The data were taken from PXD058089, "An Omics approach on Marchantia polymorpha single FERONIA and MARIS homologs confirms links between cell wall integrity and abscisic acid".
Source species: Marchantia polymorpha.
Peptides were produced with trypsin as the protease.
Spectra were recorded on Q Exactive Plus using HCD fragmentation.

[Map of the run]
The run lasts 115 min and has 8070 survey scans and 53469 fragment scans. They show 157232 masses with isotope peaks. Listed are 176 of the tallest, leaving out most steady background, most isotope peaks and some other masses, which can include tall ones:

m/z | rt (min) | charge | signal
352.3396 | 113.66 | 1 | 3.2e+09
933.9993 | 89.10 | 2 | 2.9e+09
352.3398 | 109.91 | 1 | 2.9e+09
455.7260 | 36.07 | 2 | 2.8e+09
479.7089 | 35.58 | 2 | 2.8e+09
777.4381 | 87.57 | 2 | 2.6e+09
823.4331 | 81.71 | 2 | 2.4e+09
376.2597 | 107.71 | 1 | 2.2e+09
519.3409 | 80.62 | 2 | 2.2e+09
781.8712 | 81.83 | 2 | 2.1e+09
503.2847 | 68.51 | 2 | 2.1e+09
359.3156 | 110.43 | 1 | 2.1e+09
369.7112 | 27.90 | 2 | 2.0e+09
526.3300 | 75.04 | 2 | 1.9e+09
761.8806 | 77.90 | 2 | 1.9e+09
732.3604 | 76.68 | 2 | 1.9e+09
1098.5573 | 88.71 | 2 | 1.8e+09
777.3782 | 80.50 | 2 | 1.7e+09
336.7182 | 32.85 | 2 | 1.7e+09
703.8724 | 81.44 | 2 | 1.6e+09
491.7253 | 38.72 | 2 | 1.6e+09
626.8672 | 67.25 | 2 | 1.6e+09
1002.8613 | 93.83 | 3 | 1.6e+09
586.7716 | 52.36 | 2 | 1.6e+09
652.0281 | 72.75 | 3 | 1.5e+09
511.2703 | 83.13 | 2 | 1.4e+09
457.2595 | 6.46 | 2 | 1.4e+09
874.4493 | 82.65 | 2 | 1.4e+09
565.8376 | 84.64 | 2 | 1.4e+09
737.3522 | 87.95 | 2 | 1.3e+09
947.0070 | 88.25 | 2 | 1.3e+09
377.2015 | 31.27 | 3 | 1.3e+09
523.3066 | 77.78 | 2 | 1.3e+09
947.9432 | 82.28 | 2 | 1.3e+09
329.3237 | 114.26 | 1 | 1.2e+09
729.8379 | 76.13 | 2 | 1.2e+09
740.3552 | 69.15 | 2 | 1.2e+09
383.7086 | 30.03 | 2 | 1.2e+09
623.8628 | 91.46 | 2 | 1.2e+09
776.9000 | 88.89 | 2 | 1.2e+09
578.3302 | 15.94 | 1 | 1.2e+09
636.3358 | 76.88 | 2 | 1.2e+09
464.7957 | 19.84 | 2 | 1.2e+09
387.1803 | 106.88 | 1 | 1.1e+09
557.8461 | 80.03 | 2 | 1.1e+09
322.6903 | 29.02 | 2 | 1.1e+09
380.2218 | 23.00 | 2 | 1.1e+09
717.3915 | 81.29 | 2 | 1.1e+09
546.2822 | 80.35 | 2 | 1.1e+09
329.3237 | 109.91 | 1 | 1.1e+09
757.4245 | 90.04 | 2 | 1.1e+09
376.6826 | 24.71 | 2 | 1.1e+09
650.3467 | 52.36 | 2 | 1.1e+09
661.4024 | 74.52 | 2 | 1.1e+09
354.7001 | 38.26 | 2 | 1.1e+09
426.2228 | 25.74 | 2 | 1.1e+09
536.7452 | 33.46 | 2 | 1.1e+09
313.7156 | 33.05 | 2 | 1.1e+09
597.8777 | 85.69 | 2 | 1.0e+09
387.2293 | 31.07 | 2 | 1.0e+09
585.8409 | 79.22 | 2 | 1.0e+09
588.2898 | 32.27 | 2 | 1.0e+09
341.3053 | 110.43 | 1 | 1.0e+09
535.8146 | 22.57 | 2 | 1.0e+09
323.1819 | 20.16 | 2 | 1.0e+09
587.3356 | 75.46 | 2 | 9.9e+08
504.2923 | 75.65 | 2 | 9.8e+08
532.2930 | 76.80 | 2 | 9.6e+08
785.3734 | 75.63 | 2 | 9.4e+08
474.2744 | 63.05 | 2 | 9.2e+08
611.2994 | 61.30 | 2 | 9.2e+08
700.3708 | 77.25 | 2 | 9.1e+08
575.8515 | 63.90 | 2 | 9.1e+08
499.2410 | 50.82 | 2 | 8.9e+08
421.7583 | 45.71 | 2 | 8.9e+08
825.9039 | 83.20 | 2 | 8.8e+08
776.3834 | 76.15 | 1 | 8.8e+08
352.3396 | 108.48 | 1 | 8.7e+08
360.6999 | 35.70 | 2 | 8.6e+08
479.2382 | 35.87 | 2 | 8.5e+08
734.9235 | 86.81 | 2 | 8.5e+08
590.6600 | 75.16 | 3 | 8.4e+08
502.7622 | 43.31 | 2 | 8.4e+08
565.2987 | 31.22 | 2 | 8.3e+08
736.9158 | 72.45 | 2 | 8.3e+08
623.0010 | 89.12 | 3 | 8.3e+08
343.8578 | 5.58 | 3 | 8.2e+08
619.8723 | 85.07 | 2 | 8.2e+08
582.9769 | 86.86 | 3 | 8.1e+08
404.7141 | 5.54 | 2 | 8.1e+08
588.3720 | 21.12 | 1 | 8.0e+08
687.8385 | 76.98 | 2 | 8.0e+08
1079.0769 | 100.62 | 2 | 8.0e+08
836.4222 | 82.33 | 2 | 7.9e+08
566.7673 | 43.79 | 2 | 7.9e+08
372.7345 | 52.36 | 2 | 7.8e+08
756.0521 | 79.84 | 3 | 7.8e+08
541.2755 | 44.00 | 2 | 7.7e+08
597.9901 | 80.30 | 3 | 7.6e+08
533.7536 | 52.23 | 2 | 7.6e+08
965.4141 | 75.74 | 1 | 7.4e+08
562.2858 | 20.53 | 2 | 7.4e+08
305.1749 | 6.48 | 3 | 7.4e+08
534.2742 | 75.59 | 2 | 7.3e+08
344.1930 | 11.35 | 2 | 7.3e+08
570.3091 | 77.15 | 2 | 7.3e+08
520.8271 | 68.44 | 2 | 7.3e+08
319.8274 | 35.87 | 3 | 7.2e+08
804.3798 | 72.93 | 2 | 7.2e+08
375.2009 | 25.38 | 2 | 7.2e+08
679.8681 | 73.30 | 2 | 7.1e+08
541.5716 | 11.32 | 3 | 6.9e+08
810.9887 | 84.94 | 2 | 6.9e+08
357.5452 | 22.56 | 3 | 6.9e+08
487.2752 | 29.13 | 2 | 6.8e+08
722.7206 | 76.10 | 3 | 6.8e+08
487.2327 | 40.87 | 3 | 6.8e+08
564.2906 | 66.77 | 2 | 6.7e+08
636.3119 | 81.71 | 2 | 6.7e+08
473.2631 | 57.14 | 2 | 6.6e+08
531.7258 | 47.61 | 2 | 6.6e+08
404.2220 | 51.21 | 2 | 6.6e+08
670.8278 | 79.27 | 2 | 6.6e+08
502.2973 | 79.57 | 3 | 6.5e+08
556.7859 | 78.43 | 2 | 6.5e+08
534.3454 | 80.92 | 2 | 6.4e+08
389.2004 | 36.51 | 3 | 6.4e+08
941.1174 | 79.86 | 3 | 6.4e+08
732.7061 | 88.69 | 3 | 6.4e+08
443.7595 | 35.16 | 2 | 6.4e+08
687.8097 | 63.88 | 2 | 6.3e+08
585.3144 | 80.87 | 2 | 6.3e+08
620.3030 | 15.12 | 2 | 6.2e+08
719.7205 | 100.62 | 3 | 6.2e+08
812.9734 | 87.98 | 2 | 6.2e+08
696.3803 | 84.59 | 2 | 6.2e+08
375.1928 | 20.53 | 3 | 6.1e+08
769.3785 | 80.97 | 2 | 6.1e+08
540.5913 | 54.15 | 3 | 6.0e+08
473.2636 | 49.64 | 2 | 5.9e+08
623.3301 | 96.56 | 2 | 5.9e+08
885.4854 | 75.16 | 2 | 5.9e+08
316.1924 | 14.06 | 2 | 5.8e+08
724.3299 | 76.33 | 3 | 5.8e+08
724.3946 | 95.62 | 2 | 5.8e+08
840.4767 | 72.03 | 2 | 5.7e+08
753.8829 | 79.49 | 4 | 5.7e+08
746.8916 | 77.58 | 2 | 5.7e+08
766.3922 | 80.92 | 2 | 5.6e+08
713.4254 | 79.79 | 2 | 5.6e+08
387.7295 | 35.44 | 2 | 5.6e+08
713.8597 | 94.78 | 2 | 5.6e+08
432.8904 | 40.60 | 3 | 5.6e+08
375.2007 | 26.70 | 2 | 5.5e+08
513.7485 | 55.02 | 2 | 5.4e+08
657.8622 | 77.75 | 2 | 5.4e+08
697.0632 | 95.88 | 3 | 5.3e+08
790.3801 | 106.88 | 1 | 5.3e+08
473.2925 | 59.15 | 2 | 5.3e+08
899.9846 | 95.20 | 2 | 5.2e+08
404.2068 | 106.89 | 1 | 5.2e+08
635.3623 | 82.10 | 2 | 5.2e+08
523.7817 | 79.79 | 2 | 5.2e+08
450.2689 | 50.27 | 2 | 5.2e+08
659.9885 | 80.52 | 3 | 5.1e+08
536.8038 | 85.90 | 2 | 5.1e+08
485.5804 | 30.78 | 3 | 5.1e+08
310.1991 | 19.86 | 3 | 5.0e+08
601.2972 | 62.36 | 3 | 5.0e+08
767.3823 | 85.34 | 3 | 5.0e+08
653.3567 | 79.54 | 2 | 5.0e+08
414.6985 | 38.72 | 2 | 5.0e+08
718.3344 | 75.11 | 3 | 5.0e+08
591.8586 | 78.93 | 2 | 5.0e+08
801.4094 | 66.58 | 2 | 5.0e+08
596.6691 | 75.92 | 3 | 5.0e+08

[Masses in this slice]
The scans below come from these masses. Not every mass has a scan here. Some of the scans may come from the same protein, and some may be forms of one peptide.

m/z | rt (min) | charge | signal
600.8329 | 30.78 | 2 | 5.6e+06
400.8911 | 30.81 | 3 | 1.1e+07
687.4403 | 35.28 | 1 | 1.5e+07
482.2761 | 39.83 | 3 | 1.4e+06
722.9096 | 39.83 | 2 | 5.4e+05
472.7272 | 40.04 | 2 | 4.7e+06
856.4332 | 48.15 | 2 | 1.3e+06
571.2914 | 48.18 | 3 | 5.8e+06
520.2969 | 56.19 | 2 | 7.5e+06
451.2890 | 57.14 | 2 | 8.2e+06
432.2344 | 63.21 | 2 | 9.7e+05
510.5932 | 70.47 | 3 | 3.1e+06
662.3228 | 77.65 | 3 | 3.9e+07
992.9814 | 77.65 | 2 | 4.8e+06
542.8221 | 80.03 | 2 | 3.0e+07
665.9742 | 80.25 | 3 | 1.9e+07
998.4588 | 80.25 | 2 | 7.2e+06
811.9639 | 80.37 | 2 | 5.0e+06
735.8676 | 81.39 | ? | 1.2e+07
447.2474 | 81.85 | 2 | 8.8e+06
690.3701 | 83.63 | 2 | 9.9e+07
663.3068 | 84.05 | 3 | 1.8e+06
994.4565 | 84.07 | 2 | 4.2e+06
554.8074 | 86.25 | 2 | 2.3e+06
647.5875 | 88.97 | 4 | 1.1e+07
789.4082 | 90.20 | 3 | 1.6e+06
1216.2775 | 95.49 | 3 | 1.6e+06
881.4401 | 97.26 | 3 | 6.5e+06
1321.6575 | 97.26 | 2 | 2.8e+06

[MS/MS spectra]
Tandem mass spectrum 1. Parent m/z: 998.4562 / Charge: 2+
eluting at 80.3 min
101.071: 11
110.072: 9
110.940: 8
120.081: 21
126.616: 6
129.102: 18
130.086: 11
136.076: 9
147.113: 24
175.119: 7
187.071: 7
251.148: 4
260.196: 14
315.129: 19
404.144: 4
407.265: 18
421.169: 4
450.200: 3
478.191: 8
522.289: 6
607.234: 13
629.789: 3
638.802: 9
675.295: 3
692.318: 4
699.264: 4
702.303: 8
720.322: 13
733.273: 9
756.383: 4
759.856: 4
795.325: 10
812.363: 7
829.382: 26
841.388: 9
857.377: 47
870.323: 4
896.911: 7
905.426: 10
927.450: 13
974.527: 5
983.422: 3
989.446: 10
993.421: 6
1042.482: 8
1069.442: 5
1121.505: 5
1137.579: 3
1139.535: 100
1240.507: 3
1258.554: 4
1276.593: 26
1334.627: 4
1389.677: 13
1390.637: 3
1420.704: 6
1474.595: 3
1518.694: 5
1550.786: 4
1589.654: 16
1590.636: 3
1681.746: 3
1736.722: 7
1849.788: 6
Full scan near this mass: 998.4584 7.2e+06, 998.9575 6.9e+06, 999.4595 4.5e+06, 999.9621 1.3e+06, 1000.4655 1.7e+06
Peptide call: GEQYELHPDGNSFDFLK
Posterior probability: 0.99
Competing matches: none
Identified fragments:
imm. Q 101.071
imm. H 110.072
imm. F 120.081
y1-H2O 129.102
y1-NH3 130.086
imm. Y 136.076
y1 147.113
b2 187.071
int LH 251.148
y2 260.196
b3 315.129
y3 407.265
int EQY 421.169
a4 450.200
b4 478.191
y4 522.289
b5 607.234
y11-H2O++ 629.789
y11++ 638.802
b6-H2O 702.303
b6 720.322
y6 756.383
y13++ 759.856
b14++ 795.325
a7 829.382
y14++ 841.388
b7 857.377
y15-NH3++ 896.911
y15++ 905.426
y8 927.450
parent-H2O++ 989.446
y9 1042.482
b9 1069.442
y10-H2O 1121.505
y10 1139.535
b11 1240.507
y11 1276.593
y12 1389.677
b13 1474.595
y13 1518.694
b14 1589.654
b15 1736.722
b16 1849.788

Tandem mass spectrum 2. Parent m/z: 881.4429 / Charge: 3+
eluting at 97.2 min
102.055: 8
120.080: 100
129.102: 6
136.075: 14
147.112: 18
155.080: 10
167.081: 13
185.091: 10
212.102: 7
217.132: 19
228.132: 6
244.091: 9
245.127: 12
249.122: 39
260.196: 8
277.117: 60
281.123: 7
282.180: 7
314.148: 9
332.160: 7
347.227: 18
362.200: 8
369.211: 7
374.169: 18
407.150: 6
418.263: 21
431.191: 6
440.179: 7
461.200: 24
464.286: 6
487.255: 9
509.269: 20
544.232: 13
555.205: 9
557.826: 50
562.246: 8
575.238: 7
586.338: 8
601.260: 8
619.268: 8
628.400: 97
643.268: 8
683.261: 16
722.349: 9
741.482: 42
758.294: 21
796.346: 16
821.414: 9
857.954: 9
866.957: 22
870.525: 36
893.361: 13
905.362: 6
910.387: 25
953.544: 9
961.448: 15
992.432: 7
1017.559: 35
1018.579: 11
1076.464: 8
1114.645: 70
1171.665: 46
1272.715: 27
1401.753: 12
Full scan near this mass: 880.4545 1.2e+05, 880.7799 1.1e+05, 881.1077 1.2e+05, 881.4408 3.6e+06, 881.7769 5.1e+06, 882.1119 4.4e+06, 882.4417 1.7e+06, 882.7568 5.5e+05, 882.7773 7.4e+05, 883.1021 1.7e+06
Peptide call: FEYDGALNPSFETGPFELPIASIK
Posterior probability: 0.99
Competing matches: none
Identified fragments:
imm. E 102.055
imm. F 120.080
y1-H2O 129.102
imm. Y 136.075
y1 147.112
int GP 155.080
int PS-H2O 167.081
int PS 185.091
int NP 212.102
int PF-CO 217.132
int LN 228.132
int DGA 244.091
int PF 245.127
a2 249.122
y2 260.196
b2 277.117
int PIA 282.180
int PSF-H2O 314.148
int PSF 332.160
y3 347.227
int PIAS 369.211
int PFE 374.169
y4 418.263
int GPFE 431.191
b3 440.179
int PSFE 461.200
int PFEL 487.255
b4 555.205
y10++ 557.826
int PSFET 562.246
y11++ 586.338
int PSFETG 619.268
y6 628.400
b6 683.261
y7 741.482
b7 796.346
y16-H2O++ 857.954
y16++ 866.957
y8 870.525
b8-NH3 893.361
b8 910.387
b10-H2O 1076.464
y10 1114.645
y11 1171.665
y12 1272.715
y13 1401.753

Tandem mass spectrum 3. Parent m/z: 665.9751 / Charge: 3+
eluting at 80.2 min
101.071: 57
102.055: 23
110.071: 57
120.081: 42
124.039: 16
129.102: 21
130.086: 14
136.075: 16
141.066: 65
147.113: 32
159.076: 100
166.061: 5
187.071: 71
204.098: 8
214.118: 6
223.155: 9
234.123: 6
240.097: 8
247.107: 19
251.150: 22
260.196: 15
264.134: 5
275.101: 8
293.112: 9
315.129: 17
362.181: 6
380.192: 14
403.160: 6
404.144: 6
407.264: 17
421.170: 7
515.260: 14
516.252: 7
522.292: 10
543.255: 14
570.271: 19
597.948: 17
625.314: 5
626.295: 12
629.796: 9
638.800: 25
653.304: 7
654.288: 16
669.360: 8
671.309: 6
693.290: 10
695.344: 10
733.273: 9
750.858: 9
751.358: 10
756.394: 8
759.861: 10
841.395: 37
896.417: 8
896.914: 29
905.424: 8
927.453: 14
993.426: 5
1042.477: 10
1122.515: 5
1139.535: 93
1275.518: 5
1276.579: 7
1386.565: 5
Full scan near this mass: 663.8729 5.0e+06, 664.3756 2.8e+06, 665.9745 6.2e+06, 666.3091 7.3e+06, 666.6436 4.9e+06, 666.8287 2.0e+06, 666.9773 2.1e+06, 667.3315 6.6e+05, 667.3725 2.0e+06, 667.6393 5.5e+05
Same neutral mass as scan 1, at another charge and at about the same time. Shared peaks include that scan's y6, y8, y9, y10, y11++, y13++, y14++ and y15++.
Peptide call: GEQYELHPDGNSFDFLK
Posterior probability: 0.99
Competing matches: none
Identified fragments:
imm. Q 101.071
imm. E 102.055
imm. H 110.071
imm. F 120.081
y1-H2O 129.102
y1-NH3 130.086
imm. Y 136.075
y1 147.113
a2 159.076
b2 187.071
int LH-CO 223.155
int LH 251.150
y2 260.196
int YE-H2O 275.101
int YE 293.112
b3 315.129
int ELH-H2O 362.181
int ELH 380.192
int EQY-H2O 403.160
y3 407.264
int EQY 421.170
y4 522.292
int YELH 543.255
y10++ 570.271
y11-H2O++ 629.796
y11++ 638.800
y5 669.360
y12++ 695.344
y13-H2O++ 750.858
y13-H2O++ 13C 751.358
y6 756.394
y13++ 759.861
y14++ 841.395
y15-H2O++ 896.417
y15-NH3++ 896.914
y15++ 905.424
y8 927.453
y9 1042.477
y10-NH3 1122.515
y10 1139.535

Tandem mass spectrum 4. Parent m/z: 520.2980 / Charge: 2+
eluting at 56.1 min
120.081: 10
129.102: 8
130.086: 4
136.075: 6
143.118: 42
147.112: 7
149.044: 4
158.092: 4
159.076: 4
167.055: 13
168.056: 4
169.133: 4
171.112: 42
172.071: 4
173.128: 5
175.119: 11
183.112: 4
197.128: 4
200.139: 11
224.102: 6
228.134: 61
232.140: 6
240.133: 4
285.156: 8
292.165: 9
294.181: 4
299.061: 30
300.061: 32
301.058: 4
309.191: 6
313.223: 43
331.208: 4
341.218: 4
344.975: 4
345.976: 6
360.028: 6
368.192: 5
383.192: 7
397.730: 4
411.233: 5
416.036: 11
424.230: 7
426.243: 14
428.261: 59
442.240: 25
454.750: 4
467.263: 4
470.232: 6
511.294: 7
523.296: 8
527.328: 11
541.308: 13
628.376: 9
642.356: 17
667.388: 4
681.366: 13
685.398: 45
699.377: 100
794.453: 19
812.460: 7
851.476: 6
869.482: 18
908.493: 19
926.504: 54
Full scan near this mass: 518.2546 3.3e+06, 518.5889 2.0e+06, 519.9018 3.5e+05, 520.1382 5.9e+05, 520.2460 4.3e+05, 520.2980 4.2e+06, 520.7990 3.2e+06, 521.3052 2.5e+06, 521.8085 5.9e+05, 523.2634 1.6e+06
Peptide call: VQLQPEVAR
Posterior probability: 0.30
Competing matches: none
Identified fragments:
y1-NH3 158.092
y1 175.119
a2 200.139
b2 228.134
a3 313.223
b3 341.218
y7-H2O++ 397.730
int QLQP 467.263
parent-H2O++ 511.294
y6-H2O 681.366
y6 699.377
y7 812.460

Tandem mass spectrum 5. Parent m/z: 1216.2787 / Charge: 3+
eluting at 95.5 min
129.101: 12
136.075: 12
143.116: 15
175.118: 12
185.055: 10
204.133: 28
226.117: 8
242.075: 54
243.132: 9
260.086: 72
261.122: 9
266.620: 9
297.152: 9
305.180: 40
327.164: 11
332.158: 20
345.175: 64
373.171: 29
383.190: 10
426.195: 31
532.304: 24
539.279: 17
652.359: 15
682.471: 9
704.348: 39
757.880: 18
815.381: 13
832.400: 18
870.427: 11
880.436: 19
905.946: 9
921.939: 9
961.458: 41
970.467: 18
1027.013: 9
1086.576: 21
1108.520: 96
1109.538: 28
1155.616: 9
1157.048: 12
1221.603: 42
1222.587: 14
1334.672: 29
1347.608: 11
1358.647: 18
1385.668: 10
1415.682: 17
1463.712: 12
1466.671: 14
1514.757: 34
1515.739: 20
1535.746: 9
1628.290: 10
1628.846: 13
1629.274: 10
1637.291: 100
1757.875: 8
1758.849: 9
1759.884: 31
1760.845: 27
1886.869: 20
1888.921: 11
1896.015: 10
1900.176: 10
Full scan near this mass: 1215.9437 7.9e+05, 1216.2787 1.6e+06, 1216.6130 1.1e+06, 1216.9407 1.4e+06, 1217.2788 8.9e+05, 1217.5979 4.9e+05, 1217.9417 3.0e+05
Peptide call: DSGIPYAIIRPC[Carbamidomethyl]ALTEEPAGAELIFEQGDNITGK at M+1
Posterior probability: 0.99
Competing matches: none
Identified fragments:
y1-H2O 129.101
imm. Y 136.075
b2-H2O 185.055
y2 204.133
int PAG 226.117
b3-H2O 242.075
int EL 243.132
b3 260.086
int PY 261.122
int PAGA 297.152
y3 305.180
int PYA 332.158
a4 345.175
b4 373.171
int PAGAE 426.195
y5 532.304
int PAGAEL 539.279
y7 704.348
y8-NH3 815.381
y8 832.400
b16-H2O++ 870.427
y17++ 880.436
y9 961.458
b10 1086.576
y10 1108.520
y11 1221.603
y12 1334.672
y25++ 1358.647
y13 1463.712
y30-H2O++ 1628.290
b15 1628.846
y30++ 1637.291
b16 1757.875
y17 1759.884
y18 1888.921

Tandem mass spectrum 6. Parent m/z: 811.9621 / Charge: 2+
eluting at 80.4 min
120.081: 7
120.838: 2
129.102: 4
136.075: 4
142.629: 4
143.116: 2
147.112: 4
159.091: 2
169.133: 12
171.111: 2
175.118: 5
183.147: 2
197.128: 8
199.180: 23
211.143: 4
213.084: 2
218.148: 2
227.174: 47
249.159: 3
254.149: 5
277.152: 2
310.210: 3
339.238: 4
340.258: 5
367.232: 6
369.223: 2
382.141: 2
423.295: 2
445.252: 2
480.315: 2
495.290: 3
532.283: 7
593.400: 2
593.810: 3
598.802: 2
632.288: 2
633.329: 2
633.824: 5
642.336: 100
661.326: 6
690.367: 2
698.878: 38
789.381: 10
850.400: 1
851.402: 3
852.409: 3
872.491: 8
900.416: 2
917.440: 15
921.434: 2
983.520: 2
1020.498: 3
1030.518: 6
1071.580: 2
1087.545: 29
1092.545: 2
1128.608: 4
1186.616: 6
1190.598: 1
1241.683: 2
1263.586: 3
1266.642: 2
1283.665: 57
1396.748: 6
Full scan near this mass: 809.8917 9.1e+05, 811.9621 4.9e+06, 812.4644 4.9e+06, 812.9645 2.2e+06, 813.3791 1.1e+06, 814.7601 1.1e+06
Peptide call: LILPVGLQQESGNVR
Posterior probability: 0.99
Competing matches: none
Identified fragments:
int GL-CO 143.116
int PV-CO 169.133
int GL 171.111
y1 175.118
int LP-CO 183.147
int PV 197.128
a2 199.180
int LP 211.143
b2 227.174
int PVG 254.149
int LPV 310.210
b3 340.258
int LPVG 367.232
int ILPV 423.295
y4 445.252
int PVGLQ 495.290
y5 532.283
b6 593.400
y11++ 593.810
y12-H2O++ 633.329
y12-NH3++ 633.824
y12++ 642.336
y6 661.326
y13-NH3++ 690.367
y13++ 698.878
y7 789.381
y8-NH3 900.416
y8 917.440
y9 1030.518
y10 1087.545
y11 1186.616
y12-NH3 1266.642
y12 1283.665
y13 1396.748
Apparently also in the isolation window: FSM[Oxidation]LGAQPAMEIIAK/2 at m/z 811.92, with y1 147.112, y2 218.148, b3 382.141, y8 872.491, y10 1071.580, y11 1128.608, y12 1241.683

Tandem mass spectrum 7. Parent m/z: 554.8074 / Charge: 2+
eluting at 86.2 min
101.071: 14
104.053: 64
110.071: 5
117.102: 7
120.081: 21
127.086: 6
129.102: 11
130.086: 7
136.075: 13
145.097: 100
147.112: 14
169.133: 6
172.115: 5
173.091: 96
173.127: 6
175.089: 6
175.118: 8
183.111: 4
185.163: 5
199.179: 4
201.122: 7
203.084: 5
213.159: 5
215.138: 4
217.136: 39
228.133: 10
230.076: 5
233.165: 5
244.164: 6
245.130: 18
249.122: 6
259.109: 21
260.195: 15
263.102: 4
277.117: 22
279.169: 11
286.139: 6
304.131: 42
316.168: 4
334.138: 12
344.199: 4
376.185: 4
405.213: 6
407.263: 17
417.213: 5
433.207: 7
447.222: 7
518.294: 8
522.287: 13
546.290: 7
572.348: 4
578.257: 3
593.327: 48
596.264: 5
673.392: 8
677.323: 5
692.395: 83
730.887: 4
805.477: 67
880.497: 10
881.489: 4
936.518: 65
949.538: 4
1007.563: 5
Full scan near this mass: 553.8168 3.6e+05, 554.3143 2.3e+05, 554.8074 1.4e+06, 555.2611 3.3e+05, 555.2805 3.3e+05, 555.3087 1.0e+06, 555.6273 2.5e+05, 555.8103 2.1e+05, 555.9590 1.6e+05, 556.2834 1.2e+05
Peptide call: TAMLVADFLK
Posterior probability: 0.99
Competing matches: none
Identified fragments:
imm. M 104.053
imm. F 120.081
y1-H2O 129.102
y1-NH3 130.086
a2 145.097
y1 147.112
b2 173.091
int AM-CO 175.089
int LV-CO 185.163
int AM 203.084
int LV 213.159
int ML-CO 217.136
int ML 245.130
y2 260.195
int DF 263.102
int VAD 286.139
b3 304.131
int AML 316.168
int ADF 334.138
int MLV 344.199
int DFL 376.185
y3 407.263
b4 417.213
int VADF 433.207
int ADFL 447.222
y4 522.287
parent-NH3++ 546.290
y5 593.327
y6 692.395
y7 805.477
y8 936.518
y9 1007.563

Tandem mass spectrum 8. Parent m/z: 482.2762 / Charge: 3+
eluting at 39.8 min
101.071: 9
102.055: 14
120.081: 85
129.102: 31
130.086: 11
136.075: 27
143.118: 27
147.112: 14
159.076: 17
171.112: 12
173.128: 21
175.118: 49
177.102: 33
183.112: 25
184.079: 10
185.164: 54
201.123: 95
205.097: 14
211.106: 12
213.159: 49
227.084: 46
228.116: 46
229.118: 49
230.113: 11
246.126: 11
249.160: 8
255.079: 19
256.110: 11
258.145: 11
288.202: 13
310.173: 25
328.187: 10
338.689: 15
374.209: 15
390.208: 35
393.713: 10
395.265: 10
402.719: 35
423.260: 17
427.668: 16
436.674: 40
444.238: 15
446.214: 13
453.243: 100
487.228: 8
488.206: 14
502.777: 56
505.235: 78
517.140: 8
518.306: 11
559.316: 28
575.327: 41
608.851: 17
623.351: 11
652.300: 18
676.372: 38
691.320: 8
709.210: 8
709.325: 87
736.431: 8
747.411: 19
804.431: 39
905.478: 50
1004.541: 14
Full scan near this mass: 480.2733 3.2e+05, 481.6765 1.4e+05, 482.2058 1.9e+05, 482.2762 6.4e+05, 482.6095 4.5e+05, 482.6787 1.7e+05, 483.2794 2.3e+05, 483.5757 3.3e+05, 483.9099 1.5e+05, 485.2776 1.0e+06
Peptide call: EVVLVTGATGGTGKR
Posterior probability: 0.99
Competing matches: none
Identified fragments:
a1 102.055
int TG 159.076
y1 175.118
int VL-CO 185.164
a2 201.123
b2-H2O 211.106
int VL 213.159
b2 229.118
int TGA 230.113
int VTG 258.145
b3-H2O 310.173
b3 328.187
y7++ 338.689
y8++ 374.209
y9-H2O++ 393.713
y9++ 402.719
b4-H2O 423.260
y10-H2O++ 444.238
y10++ 453.243
y11++ 502.777
y5 518.306
y12++ 559.316
y6 575.327
y13++ 608.851
y7 676.372
y8 747.411
y9 804.431
y10 905.478
y11 1004.541

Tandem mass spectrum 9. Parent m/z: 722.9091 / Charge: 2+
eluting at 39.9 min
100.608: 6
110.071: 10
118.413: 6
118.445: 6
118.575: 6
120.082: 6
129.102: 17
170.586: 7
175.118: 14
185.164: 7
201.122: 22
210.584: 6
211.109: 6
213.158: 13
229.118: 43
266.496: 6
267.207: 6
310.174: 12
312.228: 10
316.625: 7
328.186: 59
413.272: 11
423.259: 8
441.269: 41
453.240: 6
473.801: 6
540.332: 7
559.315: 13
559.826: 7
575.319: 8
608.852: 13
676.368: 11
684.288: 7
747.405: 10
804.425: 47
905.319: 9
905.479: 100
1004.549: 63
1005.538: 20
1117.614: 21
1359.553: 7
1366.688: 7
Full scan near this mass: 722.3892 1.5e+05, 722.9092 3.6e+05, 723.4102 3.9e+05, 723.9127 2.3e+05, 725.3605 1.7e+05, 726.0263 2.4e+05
Same neutral mass as scan 8, at another charge and at about the same time. Recurring here: that scan's y7, y8, y9, y10, y10++, y11, y12++ and y13++.
Peptide call: EVVLVTGATGGTGKR
Posterior probability: 0.99
Competing matches: none
Identified fragments:
y1 175.118
int VL-CO 185.164
a2 201.122
b2-H2O 211.109
int VL 213.158
b2 229.118
b3-H2O 310.174
int VVL 312.228
b3 328.186
a4 413.272
b4-H2O 423.259
b4 441.269
y10++ 453.240
b5 540.332
y12++ 559.315
y6 575.319
y13++ 608.852
y7 676.368
y8 747.405
y9 804.425
y10 905.479
y11 1004.549
y12 1117.614

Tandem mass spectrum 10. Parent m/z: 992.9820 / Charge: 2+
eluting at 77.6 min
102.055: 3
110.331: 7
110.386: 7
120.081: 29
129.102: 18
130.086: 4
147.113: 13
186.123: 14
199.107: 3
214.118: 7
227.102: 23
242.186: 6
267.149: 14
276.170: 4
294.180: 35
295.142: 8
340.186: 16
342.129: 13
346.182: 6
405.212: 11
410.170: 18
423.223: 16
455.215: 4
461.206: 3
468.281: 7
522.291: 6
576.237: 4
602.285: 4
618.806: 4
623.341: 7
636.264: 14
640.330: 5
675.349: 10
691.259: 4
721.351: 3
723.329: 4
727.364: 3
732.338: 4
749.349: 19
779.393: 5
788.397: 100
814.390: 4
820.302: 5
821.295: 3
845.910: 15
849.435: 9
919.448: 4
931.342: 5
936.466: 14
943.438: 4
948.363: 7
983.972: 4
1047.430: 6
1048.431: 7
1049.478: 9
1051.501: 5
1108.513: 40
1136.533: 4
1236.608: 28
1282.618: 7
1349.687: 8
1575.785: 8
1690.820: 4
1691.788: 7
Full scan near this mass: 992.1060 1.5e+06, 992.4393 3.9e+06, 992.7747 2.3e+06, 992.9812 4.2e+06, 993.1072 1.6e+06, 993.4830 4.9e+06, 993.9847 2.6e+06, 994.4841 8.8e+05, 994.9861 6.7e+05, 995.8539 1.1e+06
Peptide call: FFDPEIKGDSPETVEFK
Posterior probability: 0.99
Competing matches: none
Identified fragments:
imm. E 102.055
imm. F 120.081
y1-H2O 129.102
y1-NH3 130.086
y1 147.113
int KG 186.123
int PE-CO 199.107
int PE 227.102
int IK 242.186
a2 267.149
y2-H2O 276.170
y2 294.180
b2 295.142
int PEI 340.186
int DPE 342.129
y3-H2O 405.212
b3 410.170
y3 423.223
int DPEI 455.215
int PEIK 468.281
y4 522.291
y11++ 618.806
y5 623.341
b5 636.264
int PEIKGD 640.330
y12++ 675.349
a6 721.351
b13-H2O++ 723.329
b13++ 732.338
b6 749.349
y14-H2O++ 779.393
y14++ 788.397
y15++ 845.910
y7 849.435
y16++ 919.448
y8 936.466
parent-H2O++ 983.972
y9 1051.501
y10 1108.513
b10 1136.533
y11 1236.608
y12 1349.687
y14 1575.785
y15 1690.820
b15 1691.788

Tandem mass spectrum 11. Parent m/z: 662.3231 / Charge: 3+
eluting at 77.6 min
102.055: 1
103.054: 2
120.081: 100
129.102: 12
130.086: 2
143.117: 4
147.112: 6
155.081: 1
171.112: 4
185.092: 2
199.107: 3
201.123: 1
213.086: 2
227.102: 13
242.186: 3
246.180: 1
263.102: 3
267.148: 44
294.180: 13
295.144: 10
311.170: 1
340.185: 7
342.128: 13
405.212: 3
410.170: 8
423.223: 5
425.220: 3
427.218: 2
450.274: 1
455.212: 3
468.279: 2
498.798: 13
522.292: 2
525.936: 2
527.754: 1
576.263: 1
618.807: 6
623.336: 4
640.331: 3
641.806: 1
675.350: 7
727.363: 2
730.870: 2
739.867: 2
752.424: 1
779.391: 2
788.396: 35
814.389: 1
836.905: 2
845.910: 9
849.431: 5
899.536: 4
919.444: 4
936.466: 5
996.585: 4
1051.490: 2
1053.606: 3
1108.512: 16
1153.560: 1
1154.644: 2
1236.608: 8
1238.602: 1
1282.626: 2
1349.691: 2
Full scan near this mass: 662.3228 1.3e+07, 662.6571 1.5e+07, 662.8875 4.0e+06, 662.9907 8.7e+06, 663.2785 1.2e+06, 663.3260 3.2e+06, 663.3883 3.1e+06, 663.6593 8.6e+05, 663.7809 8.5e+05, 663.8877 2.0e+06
Same neutral mass as scan 10, in a different charge state and at about the same time. Recurring here: scan 10's y10, y11, y11++, y12, y12++, y14++, y15++ and y16++.
Peptide call: FFDPEIKGDSPETVEFK
Posterior probability: 0.99
Competing matches: none
Identified fragments:
imm. E 102.055
imm. F 120.081
y1-H2O 129.102
y1-NH3 130.086
y1 147.112
int SP 185.092
int PE-CO 199.107
int TV 201.123
int DP 213.086
int PE 227.102
int IK 242.186
int FD 263.102
a2 267.148
y2 294.180
b2 295.144
int PEI 340.185
int DPE 342.128
y3-H2O 405.212
b3 410.170
y3 423.223
y7++ 425.220
int PETV 427.218
int DPEI 455.212
int PEIK 468.279
y4 522.292
y14+++ 525.936
y11++ 618.807
y5 623.336
int PEIKGD 640.331
y12++ 675.350
y13-H2O++ 730.870
y13++ 739.867
y14-H2O++ 779.391
y14++ 788.396
y15-H2O++ 836.905
y15++ 845.910
y7 849.431
y16++ 919.444
y8 936.466
y9 1051.490
y10 1108.512
y11 1236.608
y12 1349.691

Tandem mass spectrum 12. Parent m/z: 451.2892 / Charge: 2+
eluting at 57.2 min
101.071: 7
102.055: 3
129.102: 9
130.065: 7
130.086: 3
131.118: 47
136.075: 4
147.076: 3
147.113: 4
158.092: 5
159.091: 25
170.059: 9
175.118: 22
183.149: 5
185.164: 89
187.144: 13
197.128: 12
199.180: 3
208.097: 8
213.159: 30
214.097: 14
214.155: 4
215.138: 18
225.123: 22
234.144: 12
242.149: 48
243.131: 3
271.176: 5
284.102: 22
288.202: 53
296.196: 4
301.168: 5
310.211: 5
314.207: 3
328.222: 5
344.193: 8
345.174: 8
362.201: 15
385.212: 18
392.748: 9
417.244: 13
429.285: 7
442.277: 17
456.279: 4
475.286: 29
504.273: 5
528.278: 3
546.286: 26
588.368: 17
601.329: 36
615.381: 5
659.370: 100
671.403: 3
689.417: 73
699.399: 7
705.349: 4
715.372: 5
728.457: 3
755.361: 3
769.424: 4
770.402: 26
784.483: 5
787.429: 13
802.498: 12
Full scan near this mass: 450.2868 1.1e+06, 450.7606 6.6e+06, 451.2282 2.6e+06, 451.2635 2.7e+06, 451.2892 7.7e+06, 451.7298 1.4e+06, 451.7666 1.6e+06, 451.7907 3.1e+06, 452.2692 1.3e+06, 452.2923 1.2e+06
Peptide call: VLTLLQSK
Posterior probability: 0.99
Competing matches: none
Identified fragments:
imm. Q 101.071
y1-H2O 129.102
y1-NH3 130.086
y1 147.113
a2 185.164
b2 213.159
y2 234.144
b3-H2O 296.196
int LTL-H2O 310.211
b3 314.207
int LTL 328.222
y3-H2O 344.193
y3-NH3 345.174
y3 362.201
y7-H2O++ 392.748
parent-H2O++ 442.277
int TLLQ 456.279
y4 475.286
y5 588.368
y6-H2O 671.403
y6 689.417
y7-H2O 784.483
y7 802.498

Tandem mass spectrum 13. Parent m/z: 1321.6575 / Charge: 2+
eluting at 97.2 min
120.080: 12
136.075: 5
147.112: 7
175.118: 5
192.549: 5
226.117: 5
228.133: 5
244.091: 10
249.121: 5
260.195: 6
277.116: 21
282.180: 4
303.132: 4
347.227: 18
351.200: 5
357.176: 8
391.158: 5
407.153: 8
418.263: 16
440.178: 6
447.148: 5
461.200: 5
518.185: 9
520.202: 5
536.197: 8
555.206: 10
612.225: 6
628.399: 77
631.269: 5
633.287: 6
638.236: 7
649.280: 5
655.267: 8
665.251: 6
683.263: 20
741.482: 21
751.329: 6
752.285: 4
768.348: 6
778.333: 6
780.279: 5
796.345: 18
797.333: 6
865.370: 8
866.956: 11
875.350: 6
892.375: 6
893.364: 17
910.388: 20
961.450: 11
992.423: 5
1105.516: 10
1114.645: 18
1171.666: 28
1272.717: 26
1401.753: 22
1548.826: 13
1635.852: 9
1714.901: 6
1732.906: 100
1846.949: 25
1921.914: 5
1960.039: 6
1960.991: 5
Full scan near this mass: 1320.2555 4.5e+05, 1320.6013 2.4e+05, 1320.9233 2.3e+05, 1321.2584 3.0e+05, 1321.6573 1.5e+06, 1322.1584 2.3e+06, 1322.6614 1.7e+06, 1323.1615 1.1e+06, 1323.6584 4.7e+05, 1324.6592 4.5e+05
The same neutral mass as scan 2, at another charge and at about the same time. Shared peaks include scan 2's y4, y6, y7, y10, y11, y12, y13 and y16++.
Peptide call: FEYDGALNPSFETGPFELPIASIK
Posterior probability: 0.99
Competing matches: none
Identified fragments:
imm. F 120.080
imm. Y 136.075
y1 147.112
int LN 228.133
int DGA 244.091
a2 249.121
y2 260.195
b2 277.116
int PIA 282.180
y3 347.227
int DGAL 357.176
int YDGA 407.153
y4 418.263
b3 440.178
int PSFE 461.200
b4 555.206
b5 612.225
y6 628.399
a6 655.267
b6-H2O 665.251
b6 683.263
y7 741.482
a7 768.348
b7-H2O 778.333
b7 796.345
y16++ 866.956
b8-H2O 892.375
b8-NH3 893.364
b8 910.388
y10 1114.645
y11 1171.666
y12 1272.717
y13 1401.753
y14 1548.826
y15 1635.852
y16-H2O 1714.901
y16 1732.906
y17 1846.949
y18 1960.039

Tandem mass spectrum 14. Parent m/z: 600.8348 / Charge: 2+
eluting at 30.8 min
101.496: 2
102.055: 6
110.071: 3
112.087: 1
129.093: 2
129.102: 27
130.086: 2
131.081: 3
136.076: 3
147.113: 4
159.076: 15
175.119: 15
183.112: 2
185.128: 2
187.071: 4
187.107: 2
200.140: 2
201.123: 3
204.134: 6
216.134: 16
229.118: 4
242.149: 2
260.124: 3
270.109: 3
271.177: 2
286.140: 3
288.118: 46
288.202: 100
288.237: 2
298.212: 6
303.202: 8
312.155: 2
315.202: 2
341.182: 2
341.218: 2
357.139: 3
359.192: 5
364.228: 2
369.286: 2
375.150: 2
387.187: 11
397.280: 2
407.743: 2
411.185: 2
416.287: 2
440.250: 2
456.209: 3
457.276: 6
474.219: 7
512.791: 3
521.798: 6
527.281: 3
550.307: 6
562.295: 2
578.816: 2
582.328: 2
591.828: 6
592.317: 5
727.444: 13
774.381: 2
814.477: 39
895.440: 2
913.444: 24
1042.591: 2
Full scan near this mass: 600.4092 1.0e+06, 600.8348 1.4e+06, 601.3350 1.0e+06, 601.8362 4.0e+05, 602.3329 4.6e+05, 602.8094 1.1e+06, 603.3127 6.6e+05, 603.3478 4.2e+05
Peptide call: TGEVSKPVDLR
Posterior probability: 0.99
Competing matches: none
Identified fragments:
imm. E 102.055
imm. R-NH3 112.087
a2 131.081
b2 159.076
y1 175.119
int GE 187.071
int VS 187.107
int EV-CO 201.123
int SK 216.134
int EV 229.118
a3 260.124
b3-H2O 270.109
y2-NH3 271.177
int GEV 286.140
b3 288.118
y2 288.202
int PVD 312.155
int VSK 315.202
b7-H2O++ 341.182
a4 359.192
y6++ 364.228
b4 387.187
y7++ 407.743
int KPVD 440.250
b5-H2O 456.209
y8++ 457.276
b5 474.219
y9-H2O++ 512.791
y9++ 521.798
y10++ 550.307
y5-NH3 582.328
parent-H2O++ 591.828
parent-NH3++ 592.317
y6 727.444
y7 814.477
y9 1042.591

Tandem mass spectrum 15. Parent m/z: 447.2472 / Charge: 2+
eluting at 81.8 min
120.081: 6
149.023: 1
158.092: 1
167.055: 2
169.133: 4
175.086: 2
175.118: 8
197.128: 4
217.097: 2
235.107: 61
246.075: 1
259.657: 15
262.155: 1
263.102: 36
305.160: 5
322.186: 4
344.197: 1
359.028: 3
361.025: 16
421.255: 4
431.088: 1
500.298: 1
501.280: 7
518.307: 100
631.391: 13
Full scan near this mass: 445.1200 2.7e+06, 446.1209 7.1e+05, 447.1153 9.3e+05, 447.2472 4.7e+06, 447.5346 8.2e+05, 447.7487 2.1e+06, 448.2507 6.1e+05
Peptide call: DFIPVFR
Posterior probability: 0.99
Competing matches: none
Identified fragments:
imm. F 120.081
y1-NH3 158.092
int PV-CO 169.133
y1 175.118
int PV 197.128
a2 235.107
y4++ 259.657
b2 263.102
y2-NH3 305.160
y2 322.186
int PVF 344.197
y3 421.255
y4-H2O 500.298
y4-NH3 501.280
y4 518.307
y5 631.391

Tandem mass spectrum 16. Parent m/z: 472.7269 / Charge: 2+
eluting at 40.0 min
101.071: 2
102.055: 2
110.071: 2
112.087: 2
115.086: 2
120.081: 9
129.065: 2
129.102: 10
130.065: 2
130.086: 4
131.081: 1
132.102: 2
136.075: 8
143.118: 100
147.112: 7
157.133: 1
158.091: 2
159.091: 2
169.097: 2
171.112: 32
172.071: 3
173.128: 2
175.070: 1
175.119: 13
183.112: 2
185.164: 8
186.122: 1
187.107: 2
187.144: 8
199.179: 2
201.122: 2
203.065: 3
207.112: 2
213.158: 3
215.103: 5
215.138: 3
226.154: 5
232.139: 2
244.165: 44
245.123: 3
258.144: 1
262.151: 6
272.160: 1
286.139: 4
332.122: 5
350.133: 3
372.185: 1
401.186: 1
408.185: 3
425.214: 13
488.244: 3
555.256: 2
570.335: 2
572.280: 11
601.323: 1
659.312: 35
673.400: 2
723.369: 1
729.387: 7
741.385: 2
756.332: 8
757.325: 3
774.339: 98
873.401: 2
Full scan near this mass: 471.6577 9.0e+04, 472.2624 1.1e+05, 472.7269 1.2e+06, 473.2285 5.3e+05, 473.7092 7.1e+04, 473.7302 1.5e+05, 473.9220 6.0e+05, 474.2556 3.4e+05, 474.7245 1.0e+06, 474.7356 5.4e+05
Peptide call: AVDSFYSR
Posterior probability: 0.99
Competing matches: none
Identified fragments:
imm. R-NH3 112.087
imm. F 120.081
imm. Y 136.075
a2 143.118
y1-NH3 158.091
b2 171.112
int DS-CO 175.070
y1 175.119
int VD-CO 187.107
int DS 203.065
int VD 215.103
y2-NH3 245.123
a3 258.144
y2 262.151
b3 286.139
int DSF-H2O 332.122
int DSF 350.133
y3-NH3 408.185
y3 425.214
y4-NH3 555.256
y4 572.280
y5 659.312
y6-H2O 756.332
y6 774.339
y7 873.401

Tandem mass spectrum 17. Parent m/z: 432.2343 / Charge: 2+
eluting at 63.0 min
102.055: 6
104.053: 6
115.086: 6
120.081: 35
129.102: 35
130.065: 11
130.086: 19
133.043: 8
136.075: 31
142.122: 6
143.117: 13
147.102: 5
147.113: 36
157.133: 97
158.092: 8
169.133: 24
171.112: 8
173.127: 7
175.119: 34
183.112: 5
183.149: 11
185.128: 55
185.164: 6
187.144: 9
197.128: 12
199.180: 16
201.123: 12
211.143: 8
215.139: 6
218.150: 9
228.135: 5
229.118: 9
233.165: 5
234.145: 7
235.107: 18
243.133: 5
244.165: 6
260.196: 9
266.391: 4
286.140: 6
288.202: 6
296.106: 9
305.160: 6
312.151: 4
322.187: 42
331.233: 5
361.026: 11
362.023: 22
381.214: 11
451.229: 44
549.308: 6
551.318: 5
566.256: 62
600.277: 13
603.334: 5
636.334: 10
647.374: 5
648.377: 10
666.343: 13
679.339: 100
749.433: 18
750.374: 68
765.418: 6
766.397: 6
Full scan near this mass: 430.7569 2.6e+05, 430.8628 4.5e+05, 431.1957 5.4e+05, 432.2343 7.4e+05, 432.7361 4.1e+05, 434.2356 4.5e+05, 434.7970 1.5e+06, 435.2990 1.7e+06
Peptide call: LAIDEFR
Posterior probability: 0.99
Competing matches: none
Identified fragments:
imm. E 102.055
imm. F 120.081
a2 157.133
y1-NH3 158.092
y1 175.119
b2 185.128
int ID-CO 201.123
int ID 229.118
y2-NH3 305.160
y2 322.187
y3 451.229
y4 566.256
y5 679.339
y6 750.374

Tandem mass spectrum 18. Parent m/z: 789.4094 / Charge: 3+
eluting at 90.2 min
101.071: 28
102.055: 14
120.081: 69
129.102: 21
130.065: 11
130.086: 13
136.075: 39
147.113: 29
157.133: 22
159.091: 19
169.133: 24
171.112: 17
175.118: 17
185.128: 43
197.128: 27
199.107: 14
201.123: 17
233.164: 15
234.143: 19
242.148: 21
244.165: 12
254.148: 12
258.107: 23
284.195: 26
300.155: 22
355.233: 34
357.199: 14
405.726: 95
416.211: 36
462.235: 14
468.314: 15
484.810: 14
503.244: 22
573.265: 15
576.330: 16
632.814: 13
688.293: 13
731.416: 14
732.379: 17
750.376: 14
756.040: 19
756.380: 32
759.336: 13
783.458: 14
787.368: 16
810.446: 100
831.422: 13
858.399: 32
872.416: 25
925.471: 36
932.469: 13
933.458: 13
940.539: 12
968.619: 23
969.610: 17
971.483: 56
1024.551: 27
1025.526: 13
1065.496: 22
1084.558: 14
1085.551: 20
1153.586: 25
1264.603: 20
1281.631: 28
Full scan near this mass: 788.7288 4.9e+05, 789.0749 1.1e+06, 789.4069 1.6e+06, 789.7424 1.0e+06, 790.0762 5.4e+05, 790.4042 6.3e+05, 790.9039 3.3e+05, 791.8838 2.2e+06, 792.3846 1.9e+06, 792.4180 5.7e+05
Peptide call: VPTTC[Carbamidomethyl]LDALIQEVDPHASALSK at M+1
Posterior probability: 0.99
Competing matches: none
Identified fragments:
imm. Q 101.071
imm. E 102.055
y1-H2O 129.102
y1-NH3 130.086
y1 147.113
int AL-CO 157.133
a2 169.133
int PT-CO 171.112
int AL 185.128
b2 197.128
int PT 199.107
y4-NH3++ 201.123
y2 234.143
int IQ 242.148
int QE 258.107
int PTT 300.155
int LIQ 355.233
y7++ 357.199
y8++ 405.726
int PTTC[Carbamidomethyl]L 573.265
y6 576.330
y12-NH3++ 632.814
int PTTC[Carbamidomethyl]LD 688.293
b7 787.368
y8 810.446
b8 858.399
y9 925.471
b9 971.483
y10 1024.551
y19-H2O++ 1025.526
b10 1084.558
y11 1153.586
y12-NH3 1264.603
y12 1281.631

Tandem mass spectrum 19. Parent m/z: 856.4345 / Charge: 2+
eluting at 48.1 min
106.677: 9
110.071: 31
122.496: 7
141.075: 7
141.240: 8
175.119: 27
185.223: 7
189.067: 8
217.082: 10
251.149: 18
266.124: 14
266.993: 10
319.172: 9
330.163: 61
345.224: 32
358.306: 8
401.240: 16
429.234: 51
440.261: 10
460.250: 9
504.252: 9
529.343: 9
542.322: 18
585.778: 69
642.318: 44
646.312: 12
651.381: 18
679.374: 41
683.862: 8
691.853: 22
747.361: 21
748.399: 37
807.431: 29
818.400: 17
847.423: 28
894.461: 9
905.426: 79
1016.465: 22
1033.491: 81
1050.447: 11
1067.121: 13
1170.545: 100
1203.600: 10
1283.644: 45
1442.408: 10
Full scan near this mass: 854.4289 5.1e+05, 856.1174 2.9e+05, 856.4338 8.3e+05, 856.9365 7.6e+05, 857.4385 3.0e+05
Peptide call: TDLVLHQSATGEDAVR
Posterior probability: 0.99
Competing matches: none
Identified fragments:
imm. H 110.071
y1 175.119
b2 217.082
int LH 251.149
int HQ 266.124
b3 330.163
y3 345.224
a4 401.240
b4 429.234
y4 460.250
b5 542.322
y11++ 585.778
y12++ 642.318
y6 646.312
a6 651.381
b6 679.374
y13++ 691.853
y7 747.361
y14++ 748.399
b7 807.431
y8 818.400
parent-H2O++ 847.423
b8 894.461
y9 905.426
y10-NH3 1016.465
y10 1033.491
y11 1170.545
y12 1283.644

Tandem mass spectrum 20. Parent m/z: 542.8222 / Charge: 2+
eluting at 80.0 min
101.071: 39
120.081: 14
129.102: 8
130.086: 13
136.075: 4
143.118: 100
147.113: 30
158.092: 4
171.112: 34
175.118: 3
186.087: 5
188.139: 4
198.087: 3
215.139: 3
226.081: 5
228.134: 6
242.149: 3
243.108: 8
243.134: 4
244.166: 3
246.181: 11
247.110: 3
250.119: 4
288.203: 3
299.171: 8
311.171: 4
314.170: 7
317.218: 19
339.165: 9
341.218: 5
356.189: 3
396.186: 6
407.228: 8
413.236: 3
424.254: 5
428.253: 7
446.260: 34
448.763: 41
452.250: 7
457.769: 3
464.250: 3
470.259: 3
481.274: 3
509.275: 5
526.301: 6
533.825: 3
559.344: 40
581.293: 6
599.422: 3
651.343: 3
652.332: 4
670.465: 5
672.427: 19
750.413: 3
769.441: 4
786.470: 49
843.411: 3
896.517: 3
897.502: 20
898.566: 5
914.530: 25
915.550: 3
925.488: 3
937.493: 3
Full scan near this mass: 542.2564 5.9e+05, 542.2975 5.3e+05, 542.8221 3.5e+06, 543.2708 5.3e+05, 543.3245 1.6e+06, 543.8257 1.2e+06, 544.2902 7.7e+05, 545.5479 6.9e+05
Peptide call: GLQNLIEAVK
Posterior probability: 0.99
Competing matches: none
Identified fragments:
imm. Q 101.071
y1-H2O 129.102
y1-NH3 130.086
a2 143.118
y1 147.113
b2 171.112
int IE-CO 215.139
int NL 228.134
int LQ 242.149
int QN 243.108
int IE 243.134
y2 246.181
b3 299.171
int IEA 314.170
y3 317.218
int NLI 341.218
int LQN 356.189
b4-NH3 396.186
int IEAV 413.236
y4-H2O 428.253
y4 446.260
y8-H2O++ 448.763
y8++ 457.769
int NLIE 470.259
b5-NH3 509.275
b5 526.301
y5 559.344
y6 672.427
b7-H2O 750.413
y7-NH3 769.441
y7 786.470
y8-H2O 896.517
y8-NH3 897.502
y8 914.530

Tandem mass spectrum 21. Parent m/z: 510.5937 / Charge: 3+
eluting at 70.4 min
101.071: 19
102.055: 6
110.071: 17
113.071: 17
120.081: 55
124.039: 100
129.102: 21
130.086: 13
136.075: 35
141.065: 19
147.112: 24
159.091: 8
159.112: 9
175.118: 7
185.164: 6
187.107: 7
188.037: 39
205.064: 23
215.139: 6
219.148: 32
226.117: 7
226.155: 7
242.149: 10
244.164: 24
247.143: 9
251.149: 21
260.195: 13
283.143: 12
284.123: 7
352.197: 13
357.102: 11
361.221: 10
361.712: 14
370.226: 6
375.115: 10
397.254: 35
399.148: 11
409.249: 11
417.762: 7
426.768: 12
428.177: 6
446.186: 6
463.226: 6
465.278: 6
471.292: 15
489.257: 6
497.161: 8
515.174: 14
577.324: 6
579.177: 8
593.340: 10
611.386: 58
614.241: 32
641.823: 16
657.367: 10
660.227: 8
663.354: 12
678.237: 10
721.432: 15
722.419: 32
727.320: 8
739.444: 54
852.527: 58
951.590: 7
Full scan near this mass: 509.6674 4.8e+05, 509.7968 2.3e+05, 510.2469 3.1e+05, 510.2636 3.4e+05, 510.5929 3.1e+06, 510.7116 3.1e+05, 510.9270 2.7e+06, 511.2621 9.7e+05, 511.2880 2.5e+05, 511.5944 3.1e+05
Peptide call: GM[Oxidation]GDDSVLQTIHLK
Posterior probability: 0.99
Competing matches: none
Identified fragments:
imm. Q 101.071
imm. H 110.071
y1-H2O 129.102
y1-NH3 130.086
b2-CH4SO 141.065
y1 147.112
b2 205.064
y2 260.195
int TIH 352.197
y6-H2O++ 361.221
y6-NH3++ 361.712
y6++ 370.226
int GDDS 375.115
y3 397.254
y7-H2O++ 417.762
y7++ 426.768
int TIHL 465.278
parent-CH4SO+++ 489.257
b6-CH4SO 515.174
y10++ 577.324
y5 611.386
b7-CH4SO 614.241
b7-H2O 660.227
y12++ 663.354
b7 678.237
y6-H2O 721.432
y6-NH3 722.419
b8-CH4SO 727.320
y6 739.444
y7 852.527
y8 951.590

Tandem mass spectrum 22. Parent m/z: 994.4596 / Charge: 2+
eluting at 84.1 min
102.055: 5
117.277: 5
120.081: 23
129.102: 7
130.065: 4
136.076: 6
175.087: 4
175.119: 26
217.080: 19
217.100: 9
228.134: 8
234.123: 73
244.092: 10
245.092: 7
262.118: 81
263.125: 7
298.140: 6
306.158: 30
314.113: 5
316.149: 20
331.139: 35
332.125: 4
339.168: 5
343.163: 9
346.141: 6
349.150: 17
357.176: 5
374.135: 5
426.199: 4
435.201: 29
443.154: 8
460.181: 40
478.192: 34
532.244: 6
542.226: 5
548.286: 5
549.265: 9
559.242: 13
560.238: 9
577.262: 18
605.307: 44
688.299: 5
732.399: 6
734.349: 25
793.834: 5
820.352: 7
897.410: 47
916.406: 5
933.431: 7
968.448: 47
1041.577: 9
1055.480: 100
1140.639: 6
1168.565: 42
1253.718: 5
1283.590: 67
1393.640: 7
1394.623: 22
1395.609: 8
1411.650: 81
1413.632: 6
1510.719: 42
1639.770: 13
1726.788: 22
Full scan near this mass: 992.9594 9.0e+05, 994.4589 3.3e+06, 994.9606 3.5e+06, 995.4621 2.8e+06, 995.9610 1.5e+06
Peptide call: NFSEVQDLSAYEGIEMR
Posterior probability: 0.99
Competing matches: none
Identified fragments:
imm. E 102.055
imm. F 120.081
imm. Y 136.076
y1 175.119
int SE 217.080
int VQ 228.134
a2 234.123
int QD 244.092
b2-NH3 245.092
b2 262.118
int SEV-H2O 298.140
y2 306.158
int SEV 316.149
b3-H2O 331.139
b3-NH3 332.125
int EVQ-H2O 339.168
int VQD 343.163
b3 349.150
int EVQ 357.176
y3 435.201
b4-H2O 460.181
b4 478.192
y4 548.286
a5 549.265
b5-NH3 560.238
b5 577.262
y5 605.307
b6-NH3 688.299
y6 734.349
b7 820.352
y7 897.410
b8-NH3 916.406
b8 933.431
y8 968.448
y9 1055.480
y10 1168.565
y11 1283.590
y12-H2O 1393.640
y12-NH3 1394.623
y12 1411.650
y13 1510.719
y14 1639.770
y15 1726.788

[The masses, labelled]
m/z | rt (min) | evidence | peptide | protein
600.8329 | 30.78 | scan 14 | TGEVSKPVDLR | DUF647 domain-containing protein (A0A176VFG0)
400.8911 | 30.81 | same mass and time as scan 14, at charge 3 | TGEVSKPVDLR | DUF647 domain-containing protein (A0A176VFG0)
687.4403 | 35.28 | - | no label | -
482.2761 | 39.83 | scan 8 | EVVLVTGATGGTGKR | NADH:ubiquinone oxidoreductase intermediate-associated protein 30 domain-containing protein (A0A176VM39)
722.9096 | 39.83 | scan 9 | EVVLVTGATGGTGKR | NADH:ubiquinone oxidoreductase intermediate-associated protein 30 domain-containing protein (A0A176VM39)
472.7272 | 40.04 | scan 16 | AVDSFYSR | DUF647 domain-containing protein (A0A176VFG0)
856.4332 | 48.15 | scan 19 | TDLVLHQSATGEDAVR | DUF647 domain-containing protein (A0A176VFG0)
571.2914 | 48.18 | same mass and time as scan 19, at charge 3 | TDLVLHQSATGEDAVR | DUF647 domain-containing protein (A0A176VFG0)
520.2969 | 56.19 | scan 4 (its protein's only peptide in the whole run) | VQLQPEVAR (only a guess) | Uncharacterized protein (A0AAF6AMR5), if the peptide is right (rests on one peptide)
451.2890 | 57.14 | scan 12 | VLTLLQSK | NADH:ubiquinone oxidoreductase intermediate-associated protein 30 domain-containing protein (A0A176VM39)
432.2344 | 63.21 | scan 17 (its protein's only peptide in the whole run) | LAIDEFR | Peptide chain release factor domain-containing protein (A0AAF6BM78) (rests on one peptide)
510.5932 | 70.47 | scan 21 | GM[Oxidation]GDDSVLQTIHLK | DUF647 domain-containing protein (A0A176VFG0)
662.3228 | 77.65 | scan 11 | FFDPEIKGDSPETVEFK | NADH:ubiquinone oxidoreductase intermediate-associated protein 30 domain-containing protein (A0A176VM39)
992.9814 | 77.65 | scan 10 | FFDPEIKGDSPETVEFK | NADH:ubiquinone oxidoreductase intermediate-associated protein 30 domain-containing protein (A0A176VM39)
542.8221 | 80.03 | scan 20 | GLQNLIEAVK | NADH:ubiquinone oxidoreductase intermediate-associated protein 30 domain-containing protein (A0A176VM39)
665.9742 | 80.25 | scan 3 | GEQYELHPDGNSFDFLK | BPL/LPL catalytic domain-containing protein (A0A176WDN0)
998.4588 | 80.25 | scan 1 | GEQYELHPDGNSFDFLK | BPL/LPL catalytic domain-containing protein (A0A176WDN0)
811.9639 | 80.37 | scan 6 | LILPVGLQQESGNVR | DUF647 domain-containing protein (A0A176VFG0)
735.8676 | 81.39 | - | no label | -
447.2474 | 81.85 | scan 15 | DFIPVFR | NADH:ubiquinone oxidoreductase intermediate-associated protein 30 domain-containing protein (A0A176VM39)
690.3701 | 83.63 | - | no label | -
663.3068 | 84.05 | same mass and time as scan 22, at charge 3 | NFSEVQDLSAYEGIEMR | NADH:ubiquinone oxidoreductase intermediate-associated protein 30 domain-containing protein (A0A176VM39)
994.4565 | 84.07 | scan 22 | NFSEVQDLSAYEGIEMR | NADH:ubiquinone oxidoreductase intermediate-associated protein 30 domain-containing protein (A0A176VM39)
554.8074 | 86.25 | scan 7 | TAMLVADFLK | DUF647 domain-containing protein (A0A176VFG0)
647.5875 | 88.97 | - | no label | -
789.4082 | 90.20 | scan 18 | VPTTC[Carbamidomethyl]LDALIQEVDPHASALSK at M+1 | BPL/LPL catalytic domain-containing protein (A0A176WDN0)
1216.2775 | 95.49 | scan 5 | DSGIPYAIIRPC[Carbamidomethyl]ALTEEPAGAELIFEQGDNITGK at M+1 | NADH:ubiquinone oxidoreductase intermediate-associated protein 30 domain-containing protein (A0A176VM39)
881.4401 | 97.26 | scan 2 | FEYDGALNPSFETGPFELPIASIK | NADH:ubiquinone oxidoreductase intermediate-associated protein 30 domain-containing protein (A0A176VM39)
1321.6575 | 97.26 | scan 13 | FEYDGALNPSFETGPFELPIASIK | NADH:ubiquinone oxidoreductase intermediate-associated protein 30 domain-containing protein (A0A176VM39)

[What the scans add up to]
- Scans 1, 3 and 18: 2 peptides of BPL/LPL catalytic domain-containing protein (AXG93_1962s1570, A0A176WDN0). These scans cover residues 353-374 and 450-466 of its 475 residues.
- Scans 2, 5, 8, 9, 10, 11, 12, 13, 15, 20 and 22: 8 peptides of NADH:ubiquinone oxidoreductase intermediate-associated protein 30 domain-containing protein (AXG93_3658s1030, A0A176VM39). These scans cover residues 127-149, 222-248, 323-339, 382-388, 413-436 and 494-527 of its 601 residues.
- Scans 6, 7, 14, 16, 19 and 21: 6 peptides of DUF647 domain-containing protein (AXG93_625s1260, A0A176VFG0). These scans cover residues 153-166, 175-182, 395-415, 420-434 and 470-485 of its 560 residues.